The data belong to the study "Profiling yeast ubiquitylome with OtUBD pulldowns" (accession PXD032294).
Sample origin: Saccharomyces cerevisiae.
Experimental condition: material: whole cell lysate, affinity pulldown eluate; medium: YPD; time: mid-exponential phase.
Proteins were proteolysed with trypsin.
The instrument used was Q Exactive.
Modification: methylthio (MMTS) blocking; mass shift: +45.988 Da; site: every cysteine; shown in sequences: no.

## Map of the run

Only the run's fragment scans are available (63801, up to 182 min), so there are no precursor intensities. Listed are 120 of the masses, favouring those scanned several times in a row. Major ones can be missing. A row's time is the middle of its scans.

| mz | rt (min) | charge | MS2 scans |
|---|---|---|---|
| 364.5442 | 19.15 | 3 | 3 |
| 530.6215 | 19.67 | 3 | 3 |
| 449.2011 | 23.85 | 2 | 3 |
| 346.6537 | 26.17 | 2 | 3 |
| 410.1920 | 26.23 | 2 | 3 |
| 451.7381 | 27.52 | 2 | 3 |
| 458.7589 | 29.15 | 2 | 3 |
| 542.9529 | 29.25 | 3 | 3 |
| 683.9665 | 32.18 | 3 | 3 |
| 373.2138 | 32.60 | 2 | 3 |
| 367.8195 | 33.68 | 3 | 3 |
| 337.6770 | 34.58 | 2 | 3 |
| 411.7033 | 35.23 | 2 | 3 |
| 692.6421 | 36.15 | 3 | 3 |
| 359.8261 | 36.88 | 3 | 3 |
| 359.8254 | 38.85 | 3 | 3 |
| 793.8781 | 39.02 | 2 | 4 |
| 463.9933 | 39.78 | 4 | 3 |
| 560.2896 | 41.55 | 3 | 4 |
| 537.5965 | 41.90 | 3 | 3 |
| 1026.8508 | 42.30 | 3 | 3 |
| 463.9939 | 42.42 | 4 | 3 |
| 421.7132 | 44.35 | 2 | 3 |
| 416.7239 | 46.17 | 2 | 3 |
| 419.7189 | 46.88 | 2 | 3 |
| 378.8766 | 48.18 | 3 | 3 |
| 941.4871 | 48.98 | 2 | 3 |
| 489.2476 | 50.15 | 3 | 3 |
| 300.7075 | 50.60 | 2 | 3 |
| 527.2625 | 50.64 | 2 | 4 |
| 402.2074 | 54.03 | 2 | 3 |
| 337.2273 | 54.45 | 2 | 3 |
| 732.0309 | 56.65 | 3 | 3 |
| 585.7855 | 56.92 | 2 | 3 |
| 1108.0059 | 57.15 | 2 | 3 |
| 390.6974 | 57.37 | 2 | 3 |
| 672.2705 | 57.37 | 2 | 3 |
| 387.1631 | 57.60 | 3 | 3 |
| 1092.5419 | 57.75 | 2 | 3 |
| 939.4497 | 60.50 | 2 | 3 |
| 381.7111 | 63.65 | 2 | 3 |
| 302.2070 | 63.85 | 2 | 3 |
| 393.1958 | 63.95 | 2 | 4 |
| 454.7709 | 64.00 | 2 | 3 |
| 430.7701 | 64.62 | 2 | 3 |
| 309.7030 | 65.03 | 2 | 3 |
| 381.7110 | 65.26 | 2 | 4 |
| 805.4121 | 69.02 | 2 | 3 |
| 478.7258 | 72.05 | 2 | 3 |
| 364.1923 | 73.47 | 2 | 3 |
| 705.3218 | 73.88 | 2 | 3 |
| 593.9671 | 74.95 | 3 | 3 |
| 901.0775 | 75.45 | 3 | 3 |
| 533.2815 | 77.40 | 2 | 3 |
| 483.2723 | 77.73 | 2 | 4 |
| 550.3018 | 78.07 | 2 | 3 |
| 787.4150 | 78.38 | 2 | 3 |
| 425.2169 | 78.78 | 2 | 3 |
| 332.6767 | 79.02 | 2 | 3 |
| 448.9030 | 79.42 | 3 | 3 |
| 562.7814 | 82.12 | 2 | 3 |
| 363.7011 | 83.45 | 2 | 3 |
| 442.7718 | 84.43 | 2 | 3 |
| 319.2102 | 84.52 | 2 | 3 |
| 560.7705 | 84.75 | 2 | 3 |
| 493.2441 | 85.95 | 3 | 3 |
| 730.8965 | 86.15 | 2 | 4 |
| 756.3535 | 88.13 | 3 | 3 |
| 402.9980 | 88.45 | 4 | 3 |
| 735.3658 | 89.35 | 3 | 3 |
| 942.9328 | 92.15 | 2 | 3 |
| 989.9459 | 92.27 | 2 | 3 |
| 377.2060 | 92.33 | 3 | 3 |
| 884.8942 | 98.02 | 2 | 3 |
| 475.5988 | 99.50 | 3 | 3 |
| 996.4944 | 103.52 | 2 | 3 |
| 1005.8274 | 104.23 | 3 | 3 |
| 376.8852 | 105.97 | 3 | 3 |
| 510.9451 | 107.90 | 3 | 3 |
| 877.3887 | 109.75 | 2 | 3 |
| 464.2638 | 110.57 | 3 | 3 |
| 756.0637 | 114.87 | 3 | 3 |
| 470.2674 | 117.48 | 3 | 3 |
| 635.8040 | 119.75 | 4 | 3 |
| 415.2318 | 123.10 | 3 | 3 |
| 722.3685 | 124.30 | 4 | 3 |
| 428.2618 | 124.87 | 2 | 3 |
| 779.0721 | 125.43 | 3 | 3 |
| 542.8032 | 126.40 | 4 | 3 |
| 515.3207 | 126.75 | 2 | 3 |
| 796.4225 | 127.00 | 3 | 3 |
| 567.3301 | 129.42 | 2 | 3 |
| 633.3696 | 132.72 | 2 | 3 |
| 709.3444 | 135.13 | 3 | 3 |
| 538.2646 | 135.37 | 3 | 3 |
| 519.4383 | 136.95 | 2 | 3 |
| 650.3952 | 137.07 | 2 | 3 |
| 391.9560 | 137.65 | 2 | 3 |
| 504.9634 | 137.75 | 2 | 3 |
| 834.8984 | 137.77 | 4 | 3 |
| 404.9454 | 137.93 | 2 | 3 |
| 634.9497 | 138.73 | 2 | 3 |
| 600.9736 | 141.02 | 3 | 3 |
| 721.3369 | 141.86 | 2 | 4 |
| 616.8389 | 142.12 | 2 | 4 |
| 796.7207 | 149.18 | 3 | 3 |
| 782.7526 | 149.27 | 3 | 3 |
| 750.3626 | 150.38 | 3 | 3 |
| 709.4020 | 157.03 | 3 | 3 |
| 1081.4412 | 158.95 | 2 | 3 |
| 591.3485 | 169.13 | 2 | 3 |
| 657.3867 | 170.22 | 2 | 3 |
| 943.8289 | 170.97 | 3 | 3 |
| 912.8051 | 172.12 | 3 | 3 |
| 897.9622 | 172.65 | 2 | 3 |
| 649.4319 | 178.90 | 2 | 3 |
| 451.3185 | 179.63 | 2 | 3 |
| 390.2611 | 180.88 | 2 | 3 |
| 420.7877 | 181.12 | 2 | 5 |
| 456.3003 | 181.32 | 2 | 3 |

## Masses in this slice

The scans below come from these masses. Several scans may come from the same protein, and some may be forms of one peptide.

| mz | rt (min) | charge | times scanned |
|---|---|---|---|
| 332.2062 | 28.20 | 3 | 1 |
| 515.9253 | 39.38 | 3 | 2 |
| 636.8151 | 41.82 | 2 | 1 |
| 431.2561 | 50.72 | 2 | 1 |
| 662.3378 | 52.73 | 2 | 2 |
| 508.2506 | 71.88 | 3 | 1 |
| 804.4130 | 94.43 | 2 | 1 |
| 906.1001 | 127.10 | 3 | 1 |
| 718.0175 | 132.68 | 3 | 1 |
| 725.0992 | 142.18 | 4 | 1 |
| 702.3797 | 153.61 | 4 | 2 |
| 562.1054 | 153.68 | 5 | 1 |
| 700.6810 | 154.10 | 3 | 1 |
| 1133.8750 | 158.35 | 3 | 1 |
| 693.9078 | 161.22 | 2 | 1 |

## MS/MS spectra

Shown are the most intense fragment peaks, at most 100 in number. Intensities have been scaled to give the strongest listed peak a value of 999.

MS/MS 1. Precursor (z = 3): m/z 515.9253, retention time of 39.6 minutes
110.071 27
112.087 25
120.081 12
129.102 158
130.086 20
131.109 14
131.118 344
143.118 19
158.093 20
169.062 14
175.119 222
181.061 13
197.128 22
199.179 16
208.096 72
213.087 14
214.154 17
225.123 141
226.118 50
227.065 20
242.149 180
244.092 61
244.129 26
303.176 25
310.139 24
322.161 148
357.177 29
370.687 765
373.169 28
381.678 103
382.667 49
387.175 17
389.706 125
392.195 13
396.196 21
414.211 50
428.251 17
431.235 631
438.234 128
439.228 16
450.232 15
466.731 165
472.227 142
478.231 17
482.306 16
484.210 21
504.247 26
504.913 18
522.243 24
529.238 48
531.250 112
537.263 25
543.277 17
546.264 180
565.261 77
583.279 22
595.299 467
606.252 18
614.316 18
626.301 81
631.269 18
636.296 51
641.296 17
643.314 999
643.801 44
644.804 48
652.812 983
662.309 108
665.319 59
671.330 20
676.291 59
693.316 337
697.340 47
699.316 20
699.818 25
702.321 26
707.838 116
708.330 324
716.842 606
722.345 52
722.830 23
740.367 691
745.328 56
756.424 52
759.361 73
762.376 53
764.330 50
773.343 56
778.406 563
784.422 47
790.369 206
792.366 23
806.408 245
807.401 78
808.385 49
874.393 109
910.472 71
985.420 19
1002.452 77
Rank 1: unassigned

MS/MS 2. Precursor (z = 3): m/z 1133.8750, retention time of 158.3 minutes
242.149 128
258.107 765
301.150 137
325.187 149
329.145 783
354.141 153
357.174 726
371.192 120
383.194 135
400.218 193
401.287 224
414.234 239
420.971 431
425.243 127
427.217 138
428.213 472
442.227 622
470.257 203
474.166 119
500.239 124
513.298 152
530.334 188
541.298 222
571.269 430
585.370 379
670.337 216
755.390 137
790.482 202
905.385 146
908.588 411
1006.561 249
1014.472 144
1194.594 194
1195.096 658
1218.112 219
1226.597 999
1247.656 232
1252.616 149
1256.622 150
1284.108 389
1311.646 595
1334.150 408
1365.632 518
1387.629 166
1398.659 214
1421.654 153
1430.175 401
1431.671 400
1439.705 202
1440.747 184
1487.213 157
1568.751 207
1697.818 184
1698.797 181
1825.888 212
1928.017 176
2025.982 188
Rank 1: VAADALEYDPDTIAEKEEQGTM[Oxidation]SEFIELLR
Confidence: near certain
From: Transcription elongation factor SPT6 (SPT6, P23615)
Marked peaks: 242.149 is b3, 258.107 is int(EQ), 329.145 is int(AADA), 357.174 is b4, 371.192 is int(ADAL), 400.218 is a5, 401.287 is y3, 427.217 is int(PDTI), 428.213 is b5, 513.298 is y4-NH3, 530.334 is y4, 541.298 is b6, 670.337 is b7, 790.482 is y6, 1006.561 is y8, 1194.594 is y21-CH4SO²⁺, 1226.597 is y21²⁺, 1247.656 is y11-CH4SO, 1284.108 is y22²⁺, 1311.646 is y11, 1365.632 is y23²⁺, 1421.654 is y24-NH3²⁺, 1430.175 is y24²⁺, 1439.705 is y12, 1568.751 is y13, 1697.818 is y14, 1825.888 is y15, 2025.982 is y17

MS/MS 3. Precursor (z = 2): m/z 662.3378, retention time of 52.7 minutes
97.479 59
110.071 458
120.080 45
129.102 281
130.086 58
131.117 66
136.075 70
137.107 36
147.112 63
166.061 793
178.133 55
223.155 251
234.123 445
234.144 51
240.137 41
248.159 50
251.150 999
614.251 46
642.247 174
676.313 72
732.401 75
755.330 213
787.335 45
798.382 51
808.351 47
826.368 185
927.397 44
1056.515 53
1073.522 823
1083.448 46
Rank 1: IHPEDYHLATK
Confidence: near certain
From: Transcription elongation factor SPT6 (SPT6, P23615)
Marked peaks: 110.071 is immonium H, 129.102 is y1-H2O, 130.086 is y1-NH3, 136.075 is immonium Y, 147.112 is y1, 223.155 is a2, 248.159 is y2, 251.150 is b2, 642.247 is int(PEDYH), 732.401 is y6, 755.330 is b6, 1073.522 is y9

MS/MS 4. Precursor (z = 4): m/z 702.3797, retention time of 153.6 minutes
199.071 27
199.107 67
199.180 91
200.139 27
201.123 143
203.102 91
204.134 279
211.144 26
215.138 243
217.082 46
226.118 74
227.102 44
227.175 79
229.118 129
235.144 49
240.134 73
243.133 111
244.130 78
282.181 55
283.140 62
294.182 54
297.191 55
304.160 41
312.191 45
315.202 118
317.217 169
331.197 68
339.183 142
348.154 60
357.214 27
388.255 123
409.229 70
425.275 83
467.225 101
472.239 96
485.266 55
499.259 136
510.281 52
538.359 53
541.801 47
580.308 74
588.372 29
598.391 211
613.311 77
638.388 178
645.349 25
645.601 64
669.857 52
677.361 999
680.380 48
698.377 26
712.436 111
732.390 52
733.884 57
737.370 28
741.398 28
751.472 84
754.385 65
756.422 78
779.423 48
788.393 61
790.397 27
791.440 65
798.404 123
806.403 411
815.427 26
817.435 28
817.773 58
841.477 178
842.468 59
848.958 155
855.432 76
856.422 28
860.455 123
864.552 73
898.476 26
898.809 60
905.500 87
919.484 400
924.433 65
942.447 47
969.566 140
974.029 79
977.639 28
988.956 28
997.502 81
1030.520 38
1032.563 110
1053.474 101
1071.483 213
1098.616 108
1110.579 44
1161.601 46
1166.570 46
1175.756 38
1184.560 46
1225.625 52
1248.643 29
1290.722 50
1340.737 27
Rank 1: LDKDLFQHIDIQELEKENPLALGK
Confidence: near certain
From: Transcription elongation factor SPT6 (SPT6, P23615)
Marked peaks: 201.123 is a2, 204.134 is y2, 229.118 is b2, 282.181 is int(PLA), 317.217 is y3, 357.214 is b3, 388.255 is y4, 472.239 is b4, 499.259 is b8²⁺, 598.391 is y6, 613.311 is b10²⁺, 645.349 is y22⁴⁺, 645.601 is y22⁴⁺ iso1, 669.857 is b11²⁺, 712.436 is y7, 732.390 is b6, 733.884 is b12²⁺, 741.398 is y19³⁺, 791.440 is y14²⁺, 798.404 is b13²⁺, 817.435 is y21³⁺, 817.773 is y21³⁺ iso1, 841.477 is y8, 848.958 is y15²⁺, 860.455 is b7, 898.476 is y23³⁺, 898.809 is y23³⁺ iso1, 905.500 is y16²⁺, 969.566 is y9, 974.029 is y17²⁺, 997.502 is b8, 1098.616 is y10, 1225.625 is b10, 1340.737 is y12

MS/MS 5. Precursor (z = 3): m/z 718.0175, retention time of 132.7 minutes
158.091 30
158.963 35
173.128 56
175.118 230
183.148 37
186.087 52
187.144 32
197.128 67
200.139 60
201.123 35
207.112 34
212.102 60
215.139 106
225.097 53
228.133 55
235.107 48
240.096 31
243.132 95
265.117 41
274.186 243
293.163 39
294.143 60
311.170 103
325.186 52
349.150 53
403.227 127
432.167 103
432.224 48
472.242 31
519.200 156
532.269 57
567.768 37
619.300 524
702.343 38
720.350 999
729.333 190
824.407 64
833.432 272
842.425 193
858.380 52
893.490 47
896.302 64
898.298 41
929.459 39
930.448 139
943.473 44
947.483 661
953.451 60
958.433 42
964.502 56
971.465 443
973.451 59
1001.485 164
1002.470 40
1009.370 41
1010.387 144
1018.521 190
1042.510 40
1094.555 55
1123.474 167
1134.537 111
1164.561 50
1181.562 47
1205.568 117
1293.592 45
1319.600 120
Rank 1: YMHSPLLEYANLTSEEVR
Confidence: near certain
From: Transcription elongation factor SPT6 (SPT6, P23615)
Marked peaks: 158.091 is y1-NH3, 175.118 is y1, 186.087 is int(AN), 187.144 is int(LT-CO), 197.128 is int(LT-H2O), 200.139 is int(NL-CO), 207.112 is int(YA-CO), 215.139 is int(LT), 225.097 is int(HS), 228.133 is int(NL), 235.107 is int(YA), 243.132 is int(LE), 274.186 is y2, 349.150 is int(YAN), 403.227 is y3, 432.167 is b3, 519.200 is b4, 532.269 is y4, 567.768 is b9²⁺, 619.300 is y5, 702.343 is y6-H2O, 720.350 is y6, 729.333 is b6, 824.407 is b7-H2O, 833.432 is y7, 842.425 is b7, 929.459 is y16²⁺, 930.448 is y8-NH3, 943.473 is a8, 947.483 is y8, 953.451 is b8-H2O, 971.465 is b8, 1001.485 is y9-NH3, 1018.521 is y9, 1134.537 is b9, 1164.561 is y10-NH3, 1181.562 is y10, 1205.568 is b10, 1293.592 is y11-NH3, 1319.600 is b11

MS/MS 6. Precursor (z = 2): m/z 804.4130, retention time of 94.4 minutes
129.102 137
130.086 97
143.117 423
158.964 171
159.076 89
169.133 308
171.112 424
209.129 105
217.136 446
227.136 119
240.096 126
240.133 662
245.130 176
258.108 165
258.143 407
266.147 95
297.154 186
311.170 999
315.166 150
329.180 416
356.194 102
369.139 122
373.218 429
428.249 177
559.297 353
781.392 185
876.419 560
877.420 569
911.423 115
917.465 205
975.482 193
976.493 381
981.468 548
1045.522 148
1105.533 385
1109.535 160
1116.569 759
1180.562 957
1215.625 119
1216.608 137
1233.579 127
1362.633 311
Rank 1: YLVDRDDVEQNLK with an M+1 precursor
Confidence: likely
From: Inositol phosphorylceramide synthase regulatory subunit KEI1 (KEI1, Q06346), if the peptide is right
Marked peaks: 130.086 is y1-NH3, 877.420 is b7, 976.493 is b8, 1105.533 is b9, 1116.569 is y9, 1233.579 is b10

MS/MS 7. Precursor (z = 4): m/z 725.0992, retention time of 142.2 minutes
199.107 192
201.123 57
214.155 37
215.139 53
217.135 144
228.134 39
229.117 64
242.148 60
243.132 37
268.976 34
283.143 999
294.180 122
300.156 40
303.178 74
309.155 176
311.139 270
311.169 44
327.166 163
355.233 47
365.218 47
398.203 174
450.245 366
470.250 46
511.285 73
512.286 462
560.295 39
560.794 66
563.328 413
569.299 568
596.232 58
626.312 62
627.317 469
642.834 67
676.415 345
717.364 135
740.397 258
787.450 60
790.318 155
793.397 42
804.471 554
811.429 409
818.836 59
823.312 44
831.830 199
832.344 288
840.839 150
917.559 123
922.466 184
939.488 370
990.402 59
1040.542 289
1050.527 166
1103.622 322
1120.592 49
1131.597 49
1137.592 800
Rank 1: VEDHDVHSNESSNETIGEIQLLFQR with an M+1 precursor
Confidence: near certain
From: Cohesin subunit SCC3 (IRR1, P40541)
Marked peaks: 201.123 is a2, 229.117 is b2, 300.156 is int(IGE), 303.178 is y2, 355.233 is int(IQL), 450.245 is y3, 563.328 is y4, 596.232 is b5, 676.415 is y5, 787.450 is y6-NH3, 790.318 is b14²⁺, 804.471 is y6, 831.830 is b15-H2O²⁺, 832.344 is b7, 840.839 is b15²⁺, 917.559 is y7, 990.402 is b18²⁺, 1103.622 is y9

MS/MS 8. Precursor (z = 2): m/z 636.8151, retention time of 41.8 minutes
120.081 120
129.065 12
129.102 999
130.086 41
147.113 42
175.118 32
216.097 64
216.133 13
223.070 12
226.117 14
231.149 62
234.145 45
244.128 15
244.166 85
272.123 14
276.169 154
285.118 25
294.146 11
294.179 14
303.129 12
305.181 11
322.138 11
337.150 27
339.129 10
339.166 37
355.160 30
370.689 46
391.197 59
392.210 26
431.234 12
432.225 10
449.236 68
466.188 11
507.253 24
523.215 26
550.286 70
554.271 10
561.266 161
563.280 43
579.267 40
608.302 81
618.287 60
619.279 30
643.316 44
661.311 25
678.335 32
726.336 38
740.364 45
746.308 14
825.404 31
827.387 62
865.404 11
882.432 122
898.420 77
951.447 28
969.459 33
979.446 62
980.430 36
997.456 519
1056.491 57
Rank 1: KFDEIFQAM[Oxidation]K
Confidence: likely
Could also be: FKDEIFQAM[Oxidation]K [long shot]
From: DNA repair protein RAD50 (RAD50, P12753), if the peptide is right
Marked peaks (first sequence): 120.081 is immonium F, 129.102 is y1-H2O, 130.086 is y1-NH3, 147.113 is y1, 276.169 is b2, 294.146 is y2, 391.197 is b3, 865.404 is y7-NH3, 882.432 is y7, 979.446 is y8-H2O, 980.430 is y8-NH3, 997.456 is y8

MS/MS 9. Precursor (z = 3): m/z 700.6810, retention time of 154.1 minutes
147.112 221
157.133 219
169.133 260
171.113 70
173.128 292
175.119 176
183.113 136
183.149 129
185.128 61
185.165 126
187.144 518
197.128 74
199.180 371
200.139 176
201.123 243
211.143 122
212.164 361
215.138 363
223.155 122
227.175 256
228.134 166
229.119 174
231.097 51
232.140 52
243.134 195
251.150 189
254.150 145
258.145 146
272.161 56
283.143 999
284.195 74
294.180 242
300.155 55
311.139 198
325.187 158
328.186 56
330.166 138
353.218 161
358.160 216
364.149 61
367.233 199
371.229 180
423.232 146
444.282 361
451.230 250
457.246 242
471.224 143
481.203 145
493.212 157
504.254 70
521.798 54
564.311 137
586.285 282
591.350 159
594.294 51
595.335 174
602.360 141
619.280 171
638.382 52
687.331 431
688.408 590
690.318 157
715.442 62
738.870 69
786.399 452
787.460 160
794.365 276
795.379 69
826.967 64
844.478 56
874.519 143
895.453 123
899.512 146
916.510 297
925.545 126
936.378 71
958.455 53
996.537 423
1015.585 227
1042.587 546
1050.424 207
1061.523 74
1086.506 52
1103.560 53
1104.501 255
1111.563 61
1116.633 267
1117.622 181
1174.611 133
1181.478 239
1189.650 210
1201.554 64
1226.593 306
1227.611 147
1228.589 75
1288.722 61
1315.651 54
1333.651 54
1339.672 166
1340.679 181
Rank 1: FYAELHIDDPIVTEYFK
Confidence: near certain
From: Transcription elongation factor SPT6 (SPT6, P23615)
Marked peaks: 147.112 is y1, 283.143 is a2, 294.180 is y2, 311.139 is b2, 330.166 is int(VTE), 364.149 is int(YAE), 451.230 is int(AELH), 457.246 is y3, 481.203 is int(HIDD), 493.212 is b4-H2O, 586.285 is y4, 687.331 is y5, 738.870 is y12²⁺, 786.399 is y6, 895.453 is y15²⁺, 996.537 is y8, 1104.501 is b9, 1111.563 is y9, 1201.554 is b10, 1226.593 is y10, 1339.672 is y11, 1340.679 is y11 iso1
Apparently also in the isolation window: LGITVEVPFPSLK (2+), giving 171.113 is b2, 284.195 is b3, 444.282 is y4, 591.350 is y5, 916.510 is y8, 1015.585 is y9, 1116.633 is y10

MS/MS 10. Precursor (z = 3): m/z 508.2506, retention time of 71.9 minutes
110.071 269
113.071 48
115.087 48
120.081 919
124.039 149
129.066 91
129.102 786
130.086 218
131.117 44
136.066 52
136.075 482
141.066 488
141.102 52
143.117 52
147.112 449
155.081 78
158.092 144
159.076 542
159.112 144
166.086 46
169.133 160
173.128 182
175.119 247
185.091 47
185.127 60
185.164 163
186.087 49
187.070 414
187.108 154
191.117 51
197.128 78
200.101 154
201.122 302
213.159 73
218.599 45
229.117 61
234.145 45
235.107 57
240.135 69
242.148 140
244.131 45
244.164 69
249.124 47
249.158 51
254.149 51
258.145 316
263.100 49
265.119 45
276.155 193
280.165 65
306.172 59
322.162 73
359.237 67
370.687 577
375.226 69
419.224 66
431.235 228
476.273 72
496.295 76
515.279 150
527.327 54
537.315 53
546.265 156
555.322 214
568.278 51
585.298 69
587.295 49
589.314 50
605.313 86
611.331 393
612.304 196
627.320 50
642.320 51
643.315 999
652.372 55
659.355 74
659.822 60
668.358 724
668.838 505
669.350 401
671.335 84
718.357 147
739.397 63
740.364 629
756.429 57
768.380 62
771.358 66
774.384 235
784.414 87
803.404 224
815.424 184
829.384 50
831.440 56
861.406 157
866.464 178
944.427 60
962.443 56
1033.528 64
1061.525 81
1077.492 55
Rank 1: GELARDEFETVEK
Confidence: near certain
From: mRNA 3'-end-processing protein RNA14 (RNA14, P25298)
Marked peaks: 120.081 is immonium F, 129.102 is y1-H2O, 130.086 is y1-NH3, 147.112 is y1, 159.076 is a2, 187.070 is b2, 258.145 is y2-H2O, 276.155 is y2, 375.226 is y3, 476.273 is y4, 587.295 is y5-H2O, 605.313 is y5, 612.304 is y10²⁺, 642.320 is b6, 668.838 is y11²⁺, 771.358 is b7

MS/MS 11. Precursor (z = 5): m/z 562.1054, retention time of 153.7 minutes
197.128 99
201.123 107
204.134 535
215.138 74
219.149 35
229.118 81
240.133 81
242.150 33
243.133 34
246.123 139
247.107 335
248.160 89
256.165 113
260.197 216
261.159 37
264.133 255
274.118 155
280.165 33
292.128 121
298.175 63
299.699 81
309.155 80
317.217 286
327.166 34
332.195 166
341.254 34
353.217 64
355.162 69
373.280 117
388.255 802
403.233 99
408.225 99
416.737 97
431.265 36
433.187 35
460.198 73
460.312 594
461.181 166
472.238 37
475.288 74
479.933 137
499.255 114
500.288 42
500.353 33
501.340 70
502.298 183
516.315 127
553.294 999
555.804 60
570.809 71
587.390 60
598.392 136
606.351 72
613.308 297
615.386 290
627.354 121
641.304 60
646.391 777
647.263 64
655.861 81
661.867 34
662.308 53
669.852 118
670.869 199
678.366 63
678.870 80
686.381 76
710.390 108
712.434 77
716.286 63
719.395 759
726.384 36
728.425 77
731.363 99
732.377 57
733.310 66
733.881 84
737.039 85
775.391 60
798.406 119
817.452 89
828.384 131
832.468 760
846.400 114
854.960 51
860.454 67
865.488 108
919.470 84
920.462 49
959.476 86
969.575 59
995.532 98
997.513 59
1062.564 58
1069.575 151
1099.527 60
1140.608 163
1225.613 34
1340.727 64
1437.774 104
Same neutral mass as scan 4, in a different charge state and at about the same time. The peaks in common include that scan's b13²⁺, y2, y3, y4, y6, y7, y9 and y12.
Rank 1: LDKDLFQHIDIQELEKENPLALGK
Confidence: near certain
From: Transcription elongation factor SPT6 (SPT6, P23615)
Marked peaks: 201.123 is a2, 204.134 is y2, 229.118 is b2, 242.150 is int(ALG), 299.699 is y6²⁺, 317.217 is y3, 388.255 is y4, 472.238 is b4, 499.255 is b8²⁺, 501.340 is y5, 555.804 is b9²⁺, 598.392 is y6, 606.351 is y11²⁺, 613.308 is b10²⁺, 661.867 is y12-H2O²⁺, 669.852 is b11²⁺, 670.869 is y12²⁺, 712.434 is y7, 726.384 is y13-NH3²⁺, 733.881 is b12²⁺, 737.039 is b18³⁺, 798.406 is b13²⁺, 854.960 is b14²⁺, 860.454 is b7, 919.470 is b15²⁺, 969.575 is y9, 997.513 is b8, 1225.613 is b10, 1340.727 is y12

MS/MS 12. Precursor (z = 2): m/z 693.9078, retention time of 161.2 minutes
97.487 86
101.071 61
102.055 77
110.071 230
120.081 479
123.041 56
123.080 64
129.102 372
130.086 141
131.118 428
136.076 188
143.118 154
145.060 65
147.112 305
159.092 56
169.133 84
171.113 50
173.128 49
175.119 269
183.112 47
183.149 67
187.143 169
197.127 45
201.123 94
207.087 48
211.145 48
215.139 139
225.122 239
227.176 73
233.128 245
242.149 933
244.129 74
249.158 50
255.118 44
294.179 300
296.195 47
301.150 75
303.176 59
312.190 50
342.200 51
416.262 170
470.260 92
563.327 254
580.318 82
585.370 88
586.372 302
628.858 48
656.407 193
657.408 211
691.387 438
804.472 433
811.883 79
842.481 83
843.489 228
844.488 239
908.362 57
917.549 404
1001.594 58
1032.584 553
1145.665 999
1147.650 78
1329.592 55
Rank 1: LQLDLLQFIQR
Confidence: near certain
From: DNA polymerase delta catalytic subunit (POL3, P15436)
Marked peaks: 101.071 is immonium Q, 120.081 is immonium F, 175.119 is y1, 225.122 is b2-NH3, 227.176 is int(LL), 242.149 is b2, 303.176 is y2, 342.200 is int(LDL), 416.262 is y3, 470.260 is b4, 563.327 is y4, 628.858 is y10-NH3²⁺, 691.387 is y5, 804.472 is y6, 917.549 is y7, 1032.584 is y8, 1145.665 is y9

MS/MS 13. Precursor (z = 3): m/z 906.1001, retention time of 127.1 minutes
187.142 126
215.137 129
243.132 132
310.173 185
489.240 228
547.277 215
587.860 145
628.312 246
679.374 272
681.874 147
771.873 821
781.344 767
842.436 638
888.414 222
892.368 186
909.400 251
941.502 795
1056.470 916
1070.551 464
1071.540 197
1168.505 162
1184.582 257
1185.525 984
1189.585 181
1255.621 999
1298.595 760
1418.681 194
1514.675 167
Rank 1: ILTHDVYVENAYLEFQNQNDYK
Confidence: near certain
From: mRNA 3'-end-processing protein RNA14 (RNA14, P25298)
Marked peaks: 187.142 is int(LT-CO), 215.137 is int(LT), 243.132 is int(LE), 310.173 is y2, 628.312 is b11²⁺, 679.374 is b6, 781.344 is y6, 842.436 is b7, 892.368 is y7-NH3, 909.400 is y7, 941.502 is b8, 1056.470 is y8, 1070.551 is b9, 1184.582 is b10, 1185.525 is y9, 1255.621 is b11, 1298.595 is y10, 1418.681 is b12, 1514.675 is y12-H2O

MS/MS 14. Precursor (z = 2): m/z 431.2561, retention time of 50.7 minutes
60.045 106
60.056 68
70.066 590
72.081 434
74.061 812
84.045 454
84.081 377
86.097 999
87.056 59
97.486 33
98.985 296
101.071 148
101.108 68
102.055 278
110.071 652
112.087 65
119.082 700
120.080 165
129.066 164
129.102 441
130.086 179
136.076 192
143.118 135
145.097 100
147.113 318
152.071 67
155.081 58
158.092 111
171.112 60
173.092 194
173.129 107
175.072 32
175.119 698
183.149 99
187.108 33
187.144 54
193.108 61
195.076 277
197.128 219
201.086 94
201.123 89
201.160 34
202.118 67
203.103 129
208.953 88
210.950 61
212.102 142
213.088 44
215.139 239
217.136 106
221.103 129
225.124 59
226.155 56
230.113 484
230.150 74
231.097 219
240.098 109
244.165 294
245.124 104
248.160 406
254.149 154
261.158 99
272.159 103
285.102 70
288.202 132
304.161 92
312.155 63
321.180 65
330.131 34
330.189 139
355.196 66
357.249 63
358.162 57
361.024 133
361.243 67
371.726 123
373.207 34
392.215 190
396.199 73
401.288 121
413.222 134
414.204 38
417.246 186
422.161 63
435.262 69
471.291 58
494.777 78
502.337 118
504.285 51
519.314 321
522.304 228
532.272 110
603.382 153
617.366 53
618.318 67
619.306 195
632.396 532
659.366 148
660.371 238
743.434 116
Rank 1: TQLSAITK
Confidence: near certain
From: Uncharacterized protein YGR130C (YGR130C, P53278)
Marked peaks: 60.045 is immonium S, 74.061 is a1, 84.045 is immonium Q-NH3, 84.081 is immonium K-NH3, 86.097 is immonium L/I, 101.071 is immonium Q, 101.108 is immonium K, 129.102 is y1-H2O, 130.086 is y1-NH3, 147.113 is y1, 202.118 is a2, 212.102 is b2-H2O, 213.088 is b2-NH3, 230.113 is b2, 230.150 is y2-H2O, 248.160 is y2, 254.149 is int(LSA-H2O), 272.159 is int(LSA), 361.243 is y3, 371.726 is y7-H2O²⁺, 373.207 is int(SAIT), 519.314 is y5, 632.396 is y6, 743.434 is y7-NH3

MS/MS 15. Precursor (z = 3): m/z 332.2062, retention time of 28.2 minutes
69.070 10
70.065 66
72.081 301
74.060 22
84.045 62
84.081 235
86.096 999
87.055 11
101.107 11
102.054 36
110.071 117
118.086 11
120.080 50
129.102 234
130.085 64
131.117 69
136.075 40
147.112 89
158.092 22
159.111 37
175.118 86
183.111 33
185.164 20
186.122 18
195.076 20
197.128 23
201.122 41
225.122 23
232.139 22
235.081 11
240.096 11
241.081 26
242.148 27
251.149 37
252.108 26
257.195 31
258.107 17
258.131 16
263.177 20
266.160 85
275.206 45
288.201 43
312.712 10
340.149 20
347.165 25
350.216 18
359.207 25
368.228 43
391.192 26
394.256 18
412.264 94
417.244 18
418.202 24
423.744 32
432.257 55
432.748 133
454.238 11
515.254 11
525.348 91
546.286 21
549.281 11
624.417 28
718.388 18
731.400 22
Rank 1: LQEVLHKK
Confidence: near certain
From: Transcription elongation factor SPT6 (SPT6, P23615)
Marked peaks: 72.081 is immonium V, 74.060 is y1²⁺, 84.045 is immonium E-H2O, 84.081 is immonium K-NH3, 86.096 is immonium L/I, 101.107 is immonium K, 102.054 is immonium E, 110.071 is immonium H, 129.102 is y1-H2O, 130.085 is y1-NH3, 147.112 is y1, 225.122 is b2-NH3, 240.096 is int(QE-H2O), 242.148 is b2, 251.149 is int(LH), 257.195 is y2-H2O, 258.107 is int(QE), 263.177 is y4²⁺, 266.160 is int(HK), 275.206 is y2, 312.712 is y5²⁺, 350.216 is int(VLH), 368.228 is y6-H2O²⁺, 394.256 is y3-H2O, 412.264 is y3, 432.257 is y7-H2O²⁺, 432.748 is y7-NH3²⁺, 525.348 is y4, 624.417 is y5

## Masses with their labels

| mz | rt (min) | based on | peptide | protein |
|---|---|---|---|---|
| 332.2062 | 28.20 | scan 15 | LQEVLHKK | SPT6 |
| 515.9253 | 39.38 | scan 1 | unlabelled | - |
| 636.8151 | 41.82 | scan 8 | KFDEIFQAM[Oxidation]K (uncertain) | RAD50, if the peptide is right |
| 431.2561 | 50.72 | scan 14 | TQLSAITK | YGR130C |
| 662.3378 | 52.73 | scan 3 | IHPEDYHLATK | SPT6 |
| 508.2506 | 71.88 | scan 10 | GELARDEFETVEK | RNA14 |
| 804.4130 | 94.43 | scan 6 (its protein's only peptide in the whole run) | YLVDRDDVEQNLK with an M+1 precursor (uncertain) | KEI1, if the peptide is right (rests on one peptide) |
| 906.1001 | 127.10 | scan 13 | ILTHDVYVENAYLEFQNQNDYK | RNA14 |
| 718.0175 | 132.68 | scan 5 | YMHSPLLEYANLTSEEVR | SPT6 |
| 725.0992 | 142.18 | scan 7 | VEDHDVHSNESSNETIGEIQLLFQR with an M+1 precursor | IRR1 |
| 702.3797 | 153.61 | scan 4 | LDKDLFQHIDIQELEKENPLALGK | SPT6 |
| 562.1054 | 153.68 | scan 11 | LDKDLFQHIDIQELEKENPLALGK | SPT6 |
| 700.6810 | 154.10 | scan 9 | FYAELHIDDPIVTEYFK | SPT6 |
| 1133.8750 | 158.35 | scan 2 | VAADALEYDPDTIAEKEEQGTM[Oxidation]SEFIELLR | SPT6 |
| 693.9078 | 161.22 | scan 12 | LQLDLLQFIQR | POL3 |

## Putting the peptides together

- Scans 2, 3, 4, 5, 9, 11 and 15: 6 peptides of Transcription elongation factor SPT6 (SPT6, P23615). These scans cover residues 437-453, 827-834, 883-900, 1021-1061 and 1297-1320 of its 1451 residues.
- Scans 10 and 13: 2 peptides of mRNA 3'-end-processing protein RNA14 (RNA14, P25298). These scans cover residues 85-97 and 445-466 of its 677 residues.